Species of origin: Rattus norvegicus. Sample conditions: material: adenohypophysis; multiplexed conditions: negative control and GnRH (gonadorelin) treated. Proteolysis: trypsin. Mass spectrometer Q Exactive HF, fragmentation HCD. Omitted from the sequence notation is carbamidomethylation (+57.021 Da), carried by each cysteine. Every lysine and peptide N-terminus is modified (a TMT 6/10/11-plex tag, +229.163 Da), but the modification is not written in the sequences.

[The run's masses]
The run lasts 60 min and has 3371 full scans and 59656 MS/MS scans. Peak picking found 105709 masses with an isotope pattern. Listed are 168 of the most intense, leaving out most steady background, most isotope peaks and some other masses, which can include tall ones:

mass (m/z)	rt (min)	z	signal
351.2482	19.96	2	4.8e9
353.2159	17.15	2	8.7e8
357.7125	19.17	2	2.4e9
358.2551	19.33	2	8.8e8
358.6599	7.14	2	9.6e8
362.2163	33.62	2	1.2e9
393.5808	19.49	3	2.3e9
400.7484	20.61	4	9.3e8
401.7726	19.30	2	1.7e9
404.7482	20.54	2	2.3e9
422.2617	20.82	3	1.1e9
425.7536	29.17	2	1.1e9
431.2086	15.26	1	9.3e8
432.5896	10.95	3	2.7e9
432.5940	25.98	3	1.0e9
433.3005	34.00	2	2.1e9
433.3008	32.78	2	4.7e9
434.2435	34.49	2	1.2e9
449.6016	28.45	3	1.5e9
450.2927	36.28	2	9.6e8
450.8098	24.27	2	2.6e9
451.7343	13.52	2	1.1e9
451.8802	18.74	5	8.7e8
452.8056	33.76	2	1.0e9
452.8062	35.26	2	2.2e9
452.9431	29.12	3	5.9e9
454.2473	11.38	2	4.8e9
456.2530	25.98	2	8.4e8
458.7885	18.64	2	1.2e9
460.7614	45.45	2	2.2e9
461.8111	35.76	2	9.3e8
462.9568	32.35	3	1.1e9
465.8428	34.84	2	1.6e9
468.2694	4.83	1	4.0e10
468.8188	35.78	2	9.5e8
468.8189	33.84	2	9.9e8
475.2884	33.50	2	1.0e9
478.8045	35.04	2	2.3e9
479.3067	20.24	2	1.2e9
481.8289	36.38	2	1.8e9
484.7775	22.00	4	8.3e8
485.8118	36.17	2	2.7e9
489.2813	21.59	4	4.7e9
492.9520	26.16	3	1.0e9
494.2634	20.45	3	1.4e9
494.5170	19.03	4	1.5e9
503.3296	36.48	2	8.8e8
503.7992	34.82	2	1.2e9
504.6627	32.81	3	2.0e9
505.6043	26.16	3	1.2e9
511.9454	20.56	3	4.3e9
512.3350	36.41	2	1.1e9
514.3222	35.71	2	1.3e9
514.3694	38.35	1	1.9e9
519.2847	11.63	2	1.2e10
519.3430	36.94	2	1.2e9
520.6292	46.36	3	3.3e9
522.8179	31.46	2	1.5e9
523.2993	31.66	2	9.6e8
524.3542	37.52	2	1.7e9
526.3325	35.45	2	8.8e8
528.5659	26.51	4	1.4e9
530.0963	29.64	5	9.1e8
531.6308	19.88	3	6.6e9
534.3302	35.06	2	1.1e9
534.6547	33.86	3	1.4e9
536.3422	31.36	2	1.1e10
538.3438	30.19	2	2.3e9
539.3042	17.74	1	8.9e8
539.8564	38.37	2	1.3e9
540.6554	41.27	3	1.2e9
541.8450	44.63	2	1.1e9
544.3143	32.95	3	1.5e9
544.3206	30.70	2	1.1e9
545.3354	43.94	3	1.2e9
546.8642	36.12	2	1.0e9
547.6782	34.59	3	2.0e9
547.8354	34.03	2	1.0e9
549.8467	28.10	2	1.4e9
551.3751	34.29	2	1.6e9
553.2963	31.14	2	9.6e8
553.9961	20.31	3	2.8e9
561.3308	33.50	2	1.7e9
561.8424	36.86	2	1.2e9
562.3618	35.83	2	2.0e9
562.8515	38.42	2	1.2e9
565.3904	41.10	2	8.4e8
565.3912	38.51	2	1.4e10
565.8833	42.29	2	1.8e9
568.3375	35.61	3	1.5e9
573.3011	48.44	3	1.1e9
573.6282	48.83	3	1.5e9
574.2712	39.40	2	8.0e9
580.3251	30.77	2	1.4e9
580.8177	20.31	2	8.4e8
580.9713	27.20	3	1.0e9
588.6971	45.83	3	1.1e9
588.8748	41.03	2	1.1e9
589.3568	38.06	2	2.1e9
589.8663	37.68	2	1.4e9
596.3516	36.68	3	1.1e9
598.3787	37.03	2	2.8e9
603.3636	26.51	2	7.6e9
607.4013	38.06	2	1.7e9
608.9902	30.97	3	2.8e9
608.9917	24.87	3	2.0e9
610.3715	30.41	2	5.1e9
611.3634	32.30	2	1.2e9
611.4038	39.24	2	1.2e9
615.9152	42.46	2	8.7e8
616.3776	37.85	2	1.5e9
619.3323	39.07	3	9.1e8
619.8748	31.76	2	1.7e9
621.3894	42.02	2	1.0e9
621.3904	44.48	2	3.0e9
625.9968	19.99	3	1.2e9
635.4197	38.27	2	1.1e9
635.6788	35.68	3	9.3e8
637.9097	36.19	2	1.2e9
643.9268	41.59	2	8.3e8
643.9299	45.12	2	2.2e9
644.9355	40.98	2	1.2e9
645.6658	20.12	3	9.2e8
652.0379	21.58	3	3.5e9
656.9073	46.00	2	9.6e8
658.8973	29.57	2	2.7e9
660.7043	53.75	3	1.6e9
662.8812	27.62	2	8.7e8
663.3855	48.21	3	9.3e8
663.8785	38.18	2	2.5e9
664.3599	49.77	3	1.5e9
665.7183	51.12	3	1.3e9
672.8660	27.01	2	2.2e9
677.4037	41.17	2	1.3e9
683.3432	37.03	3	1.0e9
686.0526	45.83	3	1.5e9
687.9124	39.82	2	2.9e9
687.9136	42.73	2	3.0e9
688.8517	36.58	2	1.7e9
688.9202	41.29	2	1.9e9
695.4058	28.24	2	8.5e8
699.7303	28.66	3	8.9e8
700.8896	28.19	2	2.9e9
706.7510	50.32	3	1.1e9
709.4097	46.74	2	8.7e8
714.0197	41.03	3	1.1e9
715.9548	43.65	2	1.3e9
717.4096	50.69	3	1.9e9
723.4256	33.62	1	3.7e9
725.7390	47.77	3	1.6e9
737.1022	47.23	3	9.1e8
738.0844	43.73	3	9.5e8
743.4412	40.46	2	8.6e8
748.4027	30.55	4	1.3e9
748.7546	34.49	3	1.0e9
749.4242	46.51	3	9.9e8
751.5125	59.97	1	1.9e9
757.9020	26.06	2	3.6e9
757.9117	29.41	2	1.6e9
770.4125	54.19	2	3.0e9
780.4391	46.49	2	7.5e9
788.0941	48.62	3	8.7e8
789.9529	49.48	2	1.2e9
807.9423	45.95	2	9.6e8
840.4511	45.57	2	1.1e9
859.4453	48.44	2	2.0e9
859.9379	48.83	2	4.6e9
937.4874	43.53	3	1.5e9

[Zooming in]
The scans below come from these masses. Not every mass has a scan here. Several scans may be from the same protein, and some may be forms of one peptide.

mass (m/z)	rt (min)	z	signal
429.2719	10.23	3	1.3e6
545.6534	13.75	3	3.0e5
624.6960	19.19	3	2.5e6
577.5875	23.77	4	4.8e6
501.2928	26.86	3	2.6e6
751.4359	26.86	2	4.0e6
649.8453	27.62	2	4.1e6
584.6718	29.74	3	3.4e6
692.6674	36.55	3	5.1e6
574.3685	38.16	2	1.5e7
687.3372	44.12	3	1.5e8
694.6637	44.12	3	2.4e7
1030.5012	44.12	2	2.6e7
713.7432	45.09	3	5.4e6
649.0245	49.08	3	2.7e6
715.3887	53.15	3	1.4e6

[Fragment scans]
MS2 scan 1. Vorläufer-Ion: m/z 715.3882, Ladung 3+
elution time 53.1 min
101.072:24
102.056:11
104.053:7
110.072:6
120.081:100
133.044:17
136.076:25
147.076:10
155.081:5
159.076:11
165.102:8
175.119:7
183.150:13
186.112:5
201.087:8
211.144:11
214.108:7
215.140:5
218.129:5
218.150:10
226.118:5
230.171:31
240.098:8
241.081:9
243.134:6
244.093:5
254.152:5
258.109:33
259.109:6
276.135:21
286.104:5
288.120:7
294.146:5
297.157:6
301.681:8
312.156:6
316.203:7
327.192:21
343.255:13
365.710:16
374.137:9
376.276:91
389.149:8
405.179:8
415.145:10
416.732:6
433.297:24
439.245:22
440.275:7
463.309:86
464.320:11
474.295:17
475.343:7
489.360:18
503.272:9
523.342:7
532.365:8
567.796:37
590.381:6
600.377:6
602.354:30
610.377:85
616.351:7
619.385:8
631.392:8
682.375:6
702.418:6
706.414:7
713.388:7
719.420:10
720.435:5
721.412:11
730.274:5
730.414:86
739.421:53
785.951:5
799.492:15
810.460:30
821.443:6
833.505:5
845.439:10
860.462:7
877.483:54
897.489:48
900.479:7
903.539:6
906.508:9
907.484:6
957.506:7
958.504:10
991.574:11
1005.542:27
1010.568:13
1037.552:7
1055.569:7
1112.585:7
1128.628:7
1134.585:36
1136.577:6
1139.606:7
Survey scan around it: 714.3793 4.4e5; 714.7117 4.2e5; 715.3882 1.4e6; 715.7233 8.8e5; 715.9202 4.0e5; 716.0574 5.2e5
Marked peaks: 101.072 immonium Q, 102.056 immonium E, 104.053 immonium M, 120.081 immonium F, 159.076 SA internal, 201.087 AE internal, 215.140 EL-28 internal, 230.171 tag ion, 240.098 QE-18 internal, 243.134 EL internal, 258.109 QE internal, 276.135 QF internal, 288.120 SAE internal, 343.255 b1, 376.276 y1, 405.179 FQE internal, 463.309 y2, 474.295 b2, 602.354 b3, 610.377 y3, 702.418 a4, 713.388 b4-17, 721.412 y4-18, 730.414 b4, 739.421 y4, 810.460 y5, 860.462 b5-17, 877.483 b5, 897.489 y6, 1005.542 b6, 1010.568 y7, 1134.585 b7
Peptide call: IMQQFQELSAEFSK
P(correct): 99%

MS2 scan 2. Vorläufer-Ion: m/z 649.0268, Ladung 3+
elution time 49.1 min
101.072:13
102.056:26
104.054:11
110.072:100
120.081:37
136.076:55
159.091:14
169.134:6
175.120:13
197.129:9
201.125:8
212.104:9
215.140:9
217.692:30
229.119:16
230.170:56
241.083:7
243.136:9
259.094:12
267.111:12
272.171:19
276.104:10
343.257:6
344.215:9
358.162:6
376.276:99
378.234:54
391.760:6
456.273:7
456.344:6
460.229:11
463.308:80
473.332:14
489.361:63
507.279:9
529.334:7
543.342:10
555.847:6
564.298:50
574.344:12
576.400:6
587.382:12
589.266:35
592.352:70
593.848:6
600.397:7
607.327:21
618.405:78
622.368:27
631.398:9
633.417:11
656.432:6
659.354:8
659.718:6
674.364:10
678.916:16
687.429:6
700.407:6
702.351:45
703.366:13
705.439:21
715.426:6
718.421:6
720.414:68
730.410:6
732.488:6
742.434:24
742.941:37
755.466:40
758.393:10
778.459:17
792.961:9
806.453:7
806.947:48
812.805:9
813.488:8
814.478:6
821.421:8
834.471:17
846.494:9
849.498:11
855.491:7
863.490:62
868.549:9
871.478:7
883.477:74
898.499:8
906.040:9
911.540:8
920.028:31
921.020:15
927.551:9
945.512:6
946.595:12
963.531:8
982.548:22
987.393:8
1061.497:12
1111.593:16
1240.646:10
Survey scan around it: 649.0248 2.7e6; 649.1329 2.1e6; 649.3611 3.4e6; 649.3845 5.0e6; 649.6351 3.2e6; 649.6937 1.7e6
Marked peaks: 102.056 immonium E, 120.081 immonium F, 136.076 immonium Y, 230.170 tag ion, 344.215 y4-18(2+), 358.162 VEE internal, 376.276 y1, 463.308 y2, 574.344 y3-18, 592.352 y3, 607.327 b3, 687.429 y4-18, 705.439 y4, 720.414 b4, 834.471 y5, 883.477 b5, 945.512 y6-18, 963.531 y6, 982.548 b6, 1111.593 b7, 1240.646 b8
Peptide call: FTELYVEELESK
P(correct): 99%
Likely interfering peptide: DDEIPVLKDELIHELK, 4+, precursor 649.13. Ions: 489.361 y2, 589.266 b3, 618.405 y3, 702.351 b4, 755.466 y4, 868.549 y5

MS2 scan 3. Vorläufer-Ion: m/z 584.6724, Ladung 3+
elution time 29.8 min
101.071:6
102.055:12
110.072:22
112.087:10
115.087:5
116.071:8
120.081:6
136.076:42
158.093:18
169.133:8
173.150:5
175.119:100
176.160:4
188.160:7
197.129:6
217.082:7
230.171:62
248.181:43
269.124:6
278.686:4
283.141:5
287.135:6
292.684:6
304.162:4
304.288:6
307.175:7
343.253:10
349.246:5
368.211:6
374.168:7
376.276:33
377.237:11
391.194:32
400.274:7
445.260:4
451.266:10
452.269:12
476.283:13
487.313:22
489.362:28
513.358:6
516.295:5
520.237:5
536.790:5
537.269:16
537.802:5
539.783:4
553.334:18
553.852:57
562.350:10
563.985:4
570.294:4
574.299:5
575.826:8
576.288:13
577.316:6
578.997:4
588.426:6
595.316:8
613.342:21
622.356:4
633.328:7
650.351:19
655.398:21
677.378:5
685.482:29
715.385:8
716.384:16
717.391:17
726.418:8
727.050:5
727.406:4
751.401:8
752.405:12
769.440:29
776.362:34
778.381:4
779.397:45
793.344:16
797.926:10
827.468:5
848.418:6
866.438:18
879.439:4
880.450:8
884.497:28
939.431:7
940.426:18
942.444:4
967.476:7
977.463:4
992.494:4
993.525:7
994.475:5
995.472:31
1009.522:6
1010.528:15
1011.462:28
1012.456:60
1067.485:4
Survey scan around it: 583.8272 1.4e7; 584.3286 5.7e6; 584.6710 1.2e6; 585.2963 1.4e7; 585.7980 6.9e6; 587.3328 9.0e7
Marked peaks: 110.072 immonium H, 112.087 immonium R-17, 158.093 y1-17, 175.119 y1, 230.171 tag ion, 283.141 PAN internal, 307.175 y5(2+), 400.274 b2, 476.283 y4, 487.313 b3, 578.997 prec-17(3+), 613.342 y5, 655.398 b5, 769.440 b6, 827.468 y7, 884.497 y8
Peptide call: VASPANVGTLHTLSR
P(correct): 99%

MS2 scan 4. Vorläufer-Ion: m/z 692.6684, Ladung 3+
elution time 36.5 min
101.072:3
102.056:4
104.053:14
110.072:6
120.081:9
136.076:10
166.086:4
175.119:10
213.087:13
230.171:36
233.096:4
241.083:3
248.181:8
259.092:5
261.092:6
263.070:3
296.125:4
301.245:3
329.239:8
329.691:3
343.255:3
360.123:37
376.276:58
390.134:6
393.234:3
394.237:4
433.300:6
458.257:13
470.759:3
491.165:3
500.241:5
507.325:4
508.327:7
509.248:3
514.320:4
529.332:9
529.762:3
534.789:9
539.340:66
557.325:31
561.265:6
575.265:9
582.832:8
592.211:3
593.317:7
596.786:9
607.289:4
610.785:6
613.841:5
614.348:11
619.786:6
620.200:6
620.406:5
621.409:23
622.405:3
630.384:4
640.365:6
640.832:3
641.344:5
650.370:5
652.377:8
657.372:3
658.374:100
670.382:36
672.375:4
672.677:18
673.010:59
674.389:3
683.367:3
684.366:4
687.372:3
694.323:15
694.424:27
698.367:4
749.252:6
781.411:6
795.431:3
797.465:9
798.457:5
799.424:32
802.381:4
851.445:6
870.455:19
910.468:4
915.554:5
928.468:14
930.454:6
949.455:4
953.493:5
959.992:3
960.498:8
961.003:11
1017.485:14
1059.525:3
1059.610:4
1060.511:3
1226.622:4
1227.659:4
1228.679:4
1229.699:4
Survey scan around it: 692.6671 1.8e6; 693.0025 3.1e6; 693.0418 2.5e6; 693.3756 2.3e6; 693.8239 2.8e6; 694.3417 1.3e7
Marked peaks: 102.056 immonium E, 104.053 immonium M, 136.076 immonium Y, 213.087 PD internal, 230.171 tag ion, 233.096 ME-28 internal, 241.083 EE-18 internal, 259.092 EE internal, 261.092 ME internal, 263.070 DM(ox) internal, 360.123 PDM(ox) internal, 376.276 y1, 390.134 MEE internal, 458.257 b2, 491.165 PDM(ox)M internal, 529.332 a3, 539.340 y2, 557.325 b3, 640.365 b4-18, 641.344 b4-17, 658.374 b4, 670.382 y3, 749.252 PDM(ox)MEE internal, 781.411 y4-18, 799.424 y4, 870.455 b6, 928.468 y5, 953.493 b7-64, 1017.485 b7
Peptide call: NNVTPDM(ox)MEEMYK
P(correct): 99%

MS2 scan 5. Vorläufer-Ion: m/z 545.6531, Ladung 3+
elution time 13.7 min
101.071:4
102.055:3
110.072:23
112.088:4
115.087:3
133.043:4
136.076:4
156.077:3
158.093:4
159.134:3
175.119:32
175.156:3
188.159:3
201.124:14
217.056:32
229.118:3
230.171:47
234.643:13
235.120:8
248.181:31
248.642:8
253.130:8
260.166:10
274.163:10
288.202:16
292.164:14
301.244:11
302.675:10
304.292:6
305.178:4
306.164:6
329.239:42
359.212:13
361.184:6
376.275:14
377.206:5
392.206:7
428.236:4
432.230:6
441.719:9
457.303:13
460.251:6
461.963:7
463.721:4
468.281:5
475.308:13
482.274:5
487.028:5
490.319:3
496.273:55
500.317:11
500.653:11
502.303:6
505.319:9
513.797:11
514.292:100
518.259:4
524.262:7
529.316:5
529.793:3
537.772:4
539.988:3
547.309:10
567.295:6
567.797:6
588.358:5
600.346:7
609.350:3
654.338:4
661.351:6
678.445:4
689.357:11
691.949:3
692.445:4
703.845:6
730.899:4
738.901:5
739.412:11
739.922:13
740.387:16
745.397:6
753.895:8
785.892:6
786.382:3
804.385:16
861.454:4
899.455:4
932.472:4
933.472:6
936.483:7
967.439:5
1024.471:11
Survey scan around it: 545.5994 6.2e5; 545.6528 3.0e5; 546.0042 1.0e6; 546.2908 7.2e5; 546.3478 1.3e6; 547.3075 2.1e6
Marked peaks: none
Peptide call: no reliable match
Several fragments fit a peptide of similar m/z: M(ox)PHGYDTQVGER, 3+, precursor 545.60. Ions: 175.119 y1, 361.184 y3, 460.251 y4, 689.357 y6, 804.385 y7, 1024.471 y9

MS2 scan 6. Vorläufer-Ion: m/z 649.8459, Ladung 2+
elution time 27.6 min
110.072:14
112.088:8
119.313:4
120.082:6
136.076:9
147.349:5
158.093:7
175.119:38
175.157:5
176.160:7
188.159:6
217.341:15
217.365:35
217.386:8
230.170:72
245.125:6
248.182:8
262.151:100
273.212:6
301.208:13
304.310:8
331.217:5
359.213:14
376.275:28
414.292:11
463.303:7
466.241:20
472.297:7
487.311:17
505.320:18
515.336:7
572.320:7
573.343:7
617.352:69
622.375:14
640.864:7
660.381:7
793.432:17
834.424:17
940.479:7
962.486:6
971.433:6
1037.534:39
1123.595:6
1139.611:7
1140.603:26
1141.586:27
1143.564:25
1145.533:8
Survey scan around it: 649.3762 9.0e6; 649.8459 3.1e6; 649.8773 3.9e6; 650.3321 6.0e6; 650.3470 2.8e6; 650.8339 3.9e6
Marked peaks: 112.088 immonium R-17, 136.076 immonium Y, 158.093 y1-17, 175.119 y1, 230.170 tag ion, 245.125 y2-17, 262.151 y2, 331.217 a1, 359.213 b1, 472.297 b2, 573.343 b3, 660.381 b4, 940.479 y8, 1037.534 b7
Peptide call: ELTSVYDSR
P(correct): 80%

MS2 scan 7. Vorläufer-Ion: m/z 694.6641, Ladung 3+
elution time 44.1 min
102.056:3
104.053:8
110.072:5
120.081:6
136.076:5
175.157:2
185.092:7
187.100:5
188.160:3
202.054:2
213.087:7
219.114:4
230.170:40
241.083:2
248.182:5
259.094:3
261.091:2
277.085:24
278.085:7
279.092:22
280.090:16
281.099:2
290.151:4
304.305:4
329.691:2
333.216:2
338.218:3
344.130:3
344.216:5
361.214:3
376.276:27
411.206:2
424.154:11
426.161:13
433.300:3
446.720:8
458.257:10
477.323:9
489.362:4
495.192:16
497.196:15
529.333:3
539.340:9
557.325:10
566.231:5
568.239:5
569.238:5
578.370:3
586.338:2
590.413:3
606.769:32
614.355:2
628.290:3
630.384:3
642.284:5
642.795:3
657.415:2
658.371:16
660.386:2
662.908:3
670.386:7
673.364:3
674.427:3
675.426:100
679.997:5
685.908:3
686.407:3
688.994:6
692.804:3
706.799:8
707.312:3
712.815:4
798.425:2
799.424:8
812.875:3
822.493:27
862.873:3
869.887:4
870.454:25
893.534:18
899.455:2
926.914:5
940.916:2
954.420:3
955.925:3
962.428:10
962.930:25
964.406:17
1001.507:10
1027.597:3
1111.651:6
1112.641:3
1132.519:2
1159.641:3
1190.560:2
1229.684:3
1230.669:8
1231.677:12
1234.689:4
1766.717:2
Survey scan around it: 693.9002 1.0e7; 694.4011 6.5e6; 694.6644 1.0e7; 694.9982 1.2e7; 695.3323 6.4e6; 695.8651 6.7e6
Relative to scan 4, this peptide measures about 5.99 Da heavier. Shared peaks include scan 4's b2, b3, b4, b6, y1, y2, y3 and y4.
Marked peaks: 102.056 immonium E, 104.053 immonium M, 136.076 immonium Y, 230.170 tag ion, 344.130 PDM internal, 344.216 b1, 376.276 y1, 424.154 EMY internal, 458.257 b2, 529.333 a3, 539.340 y2, 557.325 b3, 606.769 y7(2+), 658.371 b4, 670.386 y3, 688.994 prec-17(3+), 712.815 y9(2+), 799.424 y4, 812.875 y11(2+), 869.887 y12(2+), 870.454 b6, 1001.507 b7, 1132.519 b8
Peptide call: NNVTPDMMEEMYK, carrying a sodium ion in place of a proton (+21.982 Da) at an undetermined site
P(correct): 90%

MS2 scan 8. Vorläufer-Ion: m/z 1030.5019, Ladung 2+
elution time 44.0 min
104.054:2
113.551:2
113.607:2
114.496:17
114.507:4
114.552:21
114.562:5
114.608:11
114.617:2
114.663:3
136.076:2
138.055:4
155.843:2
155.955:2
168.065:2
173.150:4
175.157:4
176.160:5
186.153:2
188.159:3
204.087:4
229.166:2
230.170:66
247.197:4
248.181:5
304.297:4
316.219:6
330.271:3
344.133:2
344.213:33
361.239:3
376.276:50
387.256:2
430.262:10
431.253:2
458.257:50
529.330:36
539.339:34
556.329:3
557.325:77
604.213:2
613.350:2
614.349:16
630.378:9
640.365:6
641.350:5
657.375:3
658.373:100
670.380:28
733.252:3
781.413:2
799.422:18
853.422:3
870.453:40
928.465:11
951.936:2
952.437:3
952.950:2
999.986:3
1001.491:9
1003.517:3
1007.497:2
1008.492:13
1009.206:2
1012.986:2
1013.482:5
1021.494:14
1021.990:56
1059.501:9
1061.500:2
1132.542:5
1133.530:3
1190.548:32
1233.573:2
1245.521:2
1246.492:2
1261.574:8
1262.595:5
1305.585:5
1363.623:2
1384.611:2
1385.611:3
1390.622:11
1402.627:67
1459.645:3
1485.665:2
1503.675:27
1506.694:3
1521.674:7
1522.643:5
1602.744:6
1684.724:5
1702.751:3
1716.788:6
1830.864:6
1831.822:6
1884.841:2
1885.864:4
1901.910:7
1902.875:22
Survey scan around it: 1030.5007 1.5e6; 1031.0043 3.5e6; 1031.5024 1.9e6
Against scan 4, the neutral mass is about 15.99 Da lighter. The peaks in common include scan 4's b3, b4, b6, y1, y2, y3, y4 and y5. Shifted by that mass: that scan's b7 to 1001.491.
Marked peaks: 104.054 immonium M, 136.076 immonium Y, 230.170 tag ion, 316.219 a1, 344.213 b1, 376.276 y1, 430.262 a2, 458.257 b2, 529.330 a3, 539.339 y2, 557.325 b3, 604.213 PDMME internal, 630.378 a4, 640.365 b4-18, 641.350 b4-17, 658.373 b4, 670.380 y3, 733.252 PDMMEE internal, 781.413 y4-18, 799.422 y4, 853.422 b6-17, 870.453 b6, 928.465 y5, 1001.491 b7, 1021.494 prec-18(2+), 1021.990 prec-17(2+), 1059.501 y6, 1132.542 b8, 1190.548 y7, 1261.574 b9, 1305.585 y8, 1384.611 y9-18, 1385.611 y9-17, 1390.622 b10, 1402.627 y9, 1485.665 y10-18, 1503.675 y10, 1521.674 b11, 1602.744 y11, 1684.724 b12, 1716.788 y12
Peptide call: NNVTPDMMEEMYK
P(correct): 99%

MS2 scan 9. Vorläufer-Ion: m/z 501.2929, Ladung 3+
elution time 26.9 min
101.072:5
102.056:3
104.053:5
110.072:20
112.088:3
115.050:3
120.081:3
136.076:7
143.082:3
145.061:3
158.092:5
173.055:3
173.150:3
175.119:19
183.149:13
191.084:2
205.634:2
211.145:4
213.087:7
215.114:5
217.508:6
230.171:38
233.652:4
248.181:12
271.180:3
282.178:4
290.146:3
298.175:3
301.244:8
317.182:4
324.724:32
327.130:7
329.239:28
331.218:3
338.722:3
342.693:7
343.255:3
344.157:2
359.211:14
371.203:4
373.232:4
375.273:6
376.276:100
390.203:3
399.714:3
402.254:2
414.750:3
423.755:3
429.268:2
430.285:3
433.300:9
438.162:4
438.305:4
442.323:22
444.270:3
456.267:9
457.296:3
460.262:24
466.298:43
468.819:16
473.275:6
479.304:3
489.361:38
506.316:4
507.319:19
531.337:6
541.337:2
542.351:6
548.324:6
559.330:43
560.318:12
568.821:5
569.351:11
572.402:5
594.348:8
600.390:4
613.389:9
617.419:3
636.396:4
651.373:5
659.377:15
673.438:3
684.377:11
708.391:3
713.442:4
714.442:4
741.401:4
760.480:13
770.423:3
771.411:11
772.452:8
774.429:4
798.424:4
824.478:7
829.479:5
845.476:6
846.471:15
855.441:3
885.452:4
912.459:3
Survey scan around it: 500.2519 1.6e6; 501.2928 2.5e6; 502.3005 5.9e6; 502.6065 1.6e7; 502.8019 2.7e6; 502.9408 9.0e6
Marked peaks: 101.072 immonium Q, 102.056 immonium E, 230.171 tag ion, 327.130 PDN internal, 331.218 b1, 376.276 y1, 460.262 b2, 489.361 y2, 531.337 a3, 559.330 b3, 600.390 y3-17, 617.419 y3, 714.442 y4-17, 771.411 b5, 885.452 b6
Peptide call: TEVPDNQLK
P(correct): 99%

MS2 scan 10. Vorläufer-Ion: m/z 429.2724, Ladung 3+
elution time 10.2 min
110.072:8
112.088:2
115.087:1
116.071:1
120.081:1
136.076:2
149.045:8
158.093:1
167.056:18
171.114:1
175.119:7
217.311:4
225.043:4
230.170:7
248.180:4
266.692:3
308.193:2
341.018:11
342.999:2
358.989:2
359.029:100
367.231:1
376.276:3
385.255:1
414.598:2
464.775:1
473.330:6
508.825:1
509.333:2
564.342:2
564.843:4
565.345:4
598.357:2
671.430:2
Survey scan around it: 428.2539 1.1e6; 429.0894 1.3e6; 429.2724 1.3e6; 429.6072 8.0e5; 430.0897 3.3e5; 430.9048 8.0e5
Marked peaks: 112.088 immonium R-17, 230.170 tag ion, 308.193 b3(2+), 376.276 y1, 473.330 y2, 598.357 b3-17, 671.430 y4
Peptide call: TQRPTPK
P(correct): 90%

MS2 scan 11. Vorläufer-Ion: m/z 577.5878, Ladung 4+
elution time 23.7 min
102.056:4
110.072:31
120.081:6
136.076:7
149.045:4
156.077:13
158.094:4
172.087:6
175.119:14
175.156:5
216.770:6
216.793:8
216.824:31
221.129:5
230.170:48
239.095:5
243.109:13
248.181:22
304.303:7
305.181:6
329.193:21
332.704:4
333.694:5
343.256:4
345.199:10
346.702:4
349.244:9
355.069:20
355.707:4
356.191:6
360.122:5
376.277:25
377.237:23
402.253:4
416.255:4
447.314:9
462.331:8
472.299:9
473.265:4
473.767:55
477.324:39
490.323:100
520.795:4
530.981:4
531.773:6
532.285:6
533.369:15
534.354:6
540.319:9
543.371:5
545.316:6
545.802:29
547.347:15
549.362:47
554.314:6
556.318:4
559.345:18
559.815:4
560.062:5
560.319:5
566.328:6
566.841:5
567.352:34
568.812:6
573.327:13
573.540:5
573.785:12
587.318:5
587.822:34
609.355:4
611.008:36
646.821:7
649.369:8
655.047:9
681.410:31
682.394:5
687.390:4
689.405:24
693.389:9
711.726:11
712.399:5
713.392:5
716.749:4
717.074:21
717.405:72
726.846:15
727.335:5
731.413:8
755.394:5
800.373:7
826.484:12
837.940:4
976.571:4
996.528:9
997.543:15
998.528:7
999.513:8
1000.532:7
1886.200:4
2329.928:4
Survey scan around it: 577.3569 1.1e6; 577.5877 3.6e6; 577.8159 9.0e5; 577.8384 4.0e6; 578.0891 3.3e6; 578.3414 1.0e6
Marked peaks: 102.056 immonium E, 230.170 tag ion, 345.199 b1, 376.277 y1, 416.255 b3(2+), 473.767 b4(2+), 477.324 y2, 540.319 b8(3+), 567.352 y6(2+), 573.327 prec-17(4+), 587.822 b6(2+), 611.008 b10(3+), 655.047 y11(3+), 681.410 y8(2+), 689.405 y4
Peptide call: DKEDLDSKPDTK
P(correct): 99%

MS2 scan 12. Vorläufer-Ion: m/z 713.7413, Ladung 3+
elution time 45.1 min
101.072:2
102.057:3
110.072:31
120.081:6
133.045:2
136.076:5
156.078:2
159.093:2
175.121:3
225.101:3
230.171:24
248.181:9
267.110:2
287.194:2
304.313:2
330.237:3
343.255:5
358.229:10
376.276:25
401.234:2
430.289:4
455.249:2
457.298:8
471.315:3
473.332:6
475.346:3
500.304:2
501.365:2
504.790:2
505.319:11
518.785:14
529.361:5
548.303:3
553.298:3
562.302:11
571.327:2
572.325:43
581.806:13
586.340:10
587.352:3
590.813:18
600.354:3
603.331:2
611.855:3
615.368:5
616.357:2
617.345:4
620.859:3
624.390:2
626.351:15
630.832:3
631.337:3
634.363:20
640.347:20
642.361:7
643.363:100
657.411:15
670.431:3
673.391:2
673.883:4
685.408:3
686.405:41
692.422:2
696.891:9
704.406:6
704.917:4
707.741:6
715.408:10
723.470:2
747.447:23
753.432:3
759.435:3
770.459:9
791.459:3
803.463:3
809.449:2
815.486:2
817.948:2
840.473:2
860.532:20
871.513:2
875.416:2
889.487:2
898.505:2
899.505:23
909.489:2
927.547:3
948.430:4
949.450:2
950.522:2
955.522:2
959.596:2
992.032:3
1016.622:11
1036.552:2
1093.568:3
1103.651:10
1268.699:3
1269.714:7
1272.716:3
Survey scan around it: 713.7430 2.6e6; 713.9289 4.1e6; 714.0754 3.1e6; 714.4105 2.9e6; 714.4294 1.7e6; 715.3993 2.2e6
Marked peaks: 101.072 immonium Q, 102.057 immonium E, 110.072 immonium H, 225.101 HS internal, 230.171 tag ion, 267.110 EH internal, 330.237 a1, 358.229 b1, 376.276 y1, 471.315 b2, 500.304 y7-17(2+), 505.319 y2, 518.785 b7(2+), 553.298 b8-18(2+), 562.302 b8(2+), 581.806 b9-18(2+), 586.340 b3, 590.813 b9(2+), 611.855 y9-18(2+), 616.357 y3-18, 620.859 y9(2+), 631.337 b10-18(2+), 634.363 y3, 640.347 b10(2+), 696.891 b11(2+), 707.741 prec-18(3+), 747.447 y4, 753.432 b12(2+), 770.459 b5, 817.948 b13(2+), 860.532 y5, 871.513 a6, 899.505 b6, 959.596 y6, 1016.622 y7, 1103.651 y8
Peptide call: QLDALEHSGVLLEEK
P(correct): 99%

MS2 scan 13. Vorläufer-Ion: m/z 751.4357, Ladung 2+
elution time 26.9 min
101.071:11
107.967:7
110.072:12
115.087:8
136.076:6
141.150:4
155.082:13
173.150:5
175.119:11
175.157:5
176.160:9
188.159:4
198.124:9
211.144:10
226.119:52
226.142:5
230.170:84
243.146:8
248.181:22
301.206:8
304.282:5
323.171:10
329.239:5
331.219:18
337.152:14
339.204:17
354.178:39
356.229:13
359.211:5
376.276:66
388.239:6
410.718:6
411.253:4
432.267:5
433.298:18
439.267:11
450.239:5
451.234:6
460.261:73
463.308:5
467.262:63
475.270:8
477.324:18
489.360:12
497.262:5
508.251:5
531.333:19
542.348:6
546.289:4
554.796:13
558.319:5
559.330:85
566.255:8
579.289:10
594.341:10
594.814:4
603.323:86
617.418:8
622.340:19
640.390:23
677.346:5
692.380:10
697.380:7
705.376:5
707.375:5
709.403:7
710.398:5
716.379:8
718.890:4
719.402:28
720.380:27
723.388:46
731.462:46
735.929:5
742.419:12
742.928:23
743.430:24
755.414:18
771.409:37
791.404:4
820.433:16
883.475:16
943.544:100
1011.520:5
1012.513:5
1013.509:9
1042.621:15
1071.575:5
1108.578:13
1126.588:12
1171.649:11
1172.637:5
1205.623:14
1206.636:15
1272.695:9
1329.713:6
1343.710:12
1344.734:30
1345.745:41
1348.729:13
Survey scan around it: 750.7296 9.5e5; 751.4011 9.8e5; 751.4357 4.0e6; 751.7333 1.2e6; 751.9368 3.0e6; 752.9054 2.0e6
Same neutral mass as scan 9, in a different charge state and at about the same time. The peaks in common include that scan's b1, b2, b3, b5, y1, y2 and y3.
Marked peaks: 101.071 immonium Q, 230.170 tag ion, 331.219 b1, 376.276 y1, 432.267 a2, 460.261 b2, 489.360 y2, 531.333 a3, 559.330 b3, 617.418 y3, 731.462 y4, 742.928 prec-17(2+), 743.430 prec-17(2+) 13C, 771.409 b5, 943.544 y6, 1013.509 b7, 1108.578 b8-18, 1126.588 b8, 1171.649 y8
Peptide call: TEVPDNQLK
P(correct): 99%

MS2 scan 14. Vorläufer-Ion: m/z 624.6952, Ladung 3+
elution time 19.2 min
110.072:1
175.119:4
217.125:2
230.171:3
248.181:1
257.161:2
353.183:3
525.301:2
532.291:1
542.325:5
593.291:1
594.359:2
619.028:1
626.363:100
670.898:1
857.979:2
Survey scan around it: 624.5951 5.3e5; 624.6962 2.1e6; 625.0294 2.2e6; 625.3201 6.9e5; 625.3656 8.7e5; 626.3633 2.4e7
Marked peaks: 175.119 y1, 230.171 tag ion, 532.291 b3, 619.028 prec-17(3+), 670.898 y11(2+)
Peptide call: NSTPASGSALQKPR
P(correct): 60%

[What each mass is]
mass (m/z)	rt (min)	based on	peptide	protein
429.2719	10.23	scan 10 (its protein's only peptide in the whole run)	TQRPTPK	C7h8orf33 (rests on one peptide)
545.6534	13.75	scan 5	not assigned	-
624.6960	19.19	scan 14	NSTPASGSALQKPR (uncertain)	Senp1, if the peptide is right
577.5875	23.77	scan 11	DKEDLDSKPDTK	Mdn1
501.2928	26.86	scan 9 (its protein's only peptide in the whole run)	TEVPDNQLK	Unc79 (rests on one peptide)
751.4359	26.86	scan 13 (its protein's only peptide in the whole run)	TEVPDNQLK	Unc79 (rests on one peptide)
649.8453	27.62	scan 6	ELTSVYDSR (uncertain)	Senp1, if the peptide is right
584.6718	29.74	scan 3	VASPANVGTLHTLSR	Smcr8
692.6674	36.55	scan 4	NNVTPDM(ox)MEEMYK	Rpl5
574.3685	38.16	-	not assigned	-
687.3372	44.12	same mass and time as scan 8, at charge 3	NNVTPDMMEEMYK	Rpl5
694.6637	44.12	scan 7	NNVTPDMMEEMYK plus a sodium ion in place of a proton (+21.982 Da), site not determined	Rpl5
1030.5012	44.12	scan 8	NNVTPDMMEEMYK	Rpl5
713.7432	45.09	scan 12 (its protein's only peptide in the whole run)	QLDALEHSGVLLEEK	Micall1 (rests on one peptide)
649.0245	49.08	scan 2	FTELYVEELESK	Mdn1
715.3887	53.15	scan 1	IMQQFQELSAEFSK	Smcr8

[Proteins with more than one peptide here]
- Scans 1 and 3: 2 peptides of SMCR8-C9orf72 complex subunit (Smcr8, D3ZJR6). These scans cover residues 165-178 and 786-800 of its 935 residues.
- Scans 2 and 11: 2 peptides of Midasin (Mdn1, A0A0G2K9L9). These scans cover residues 900-911 and 4708-4719 of its 5589 residues.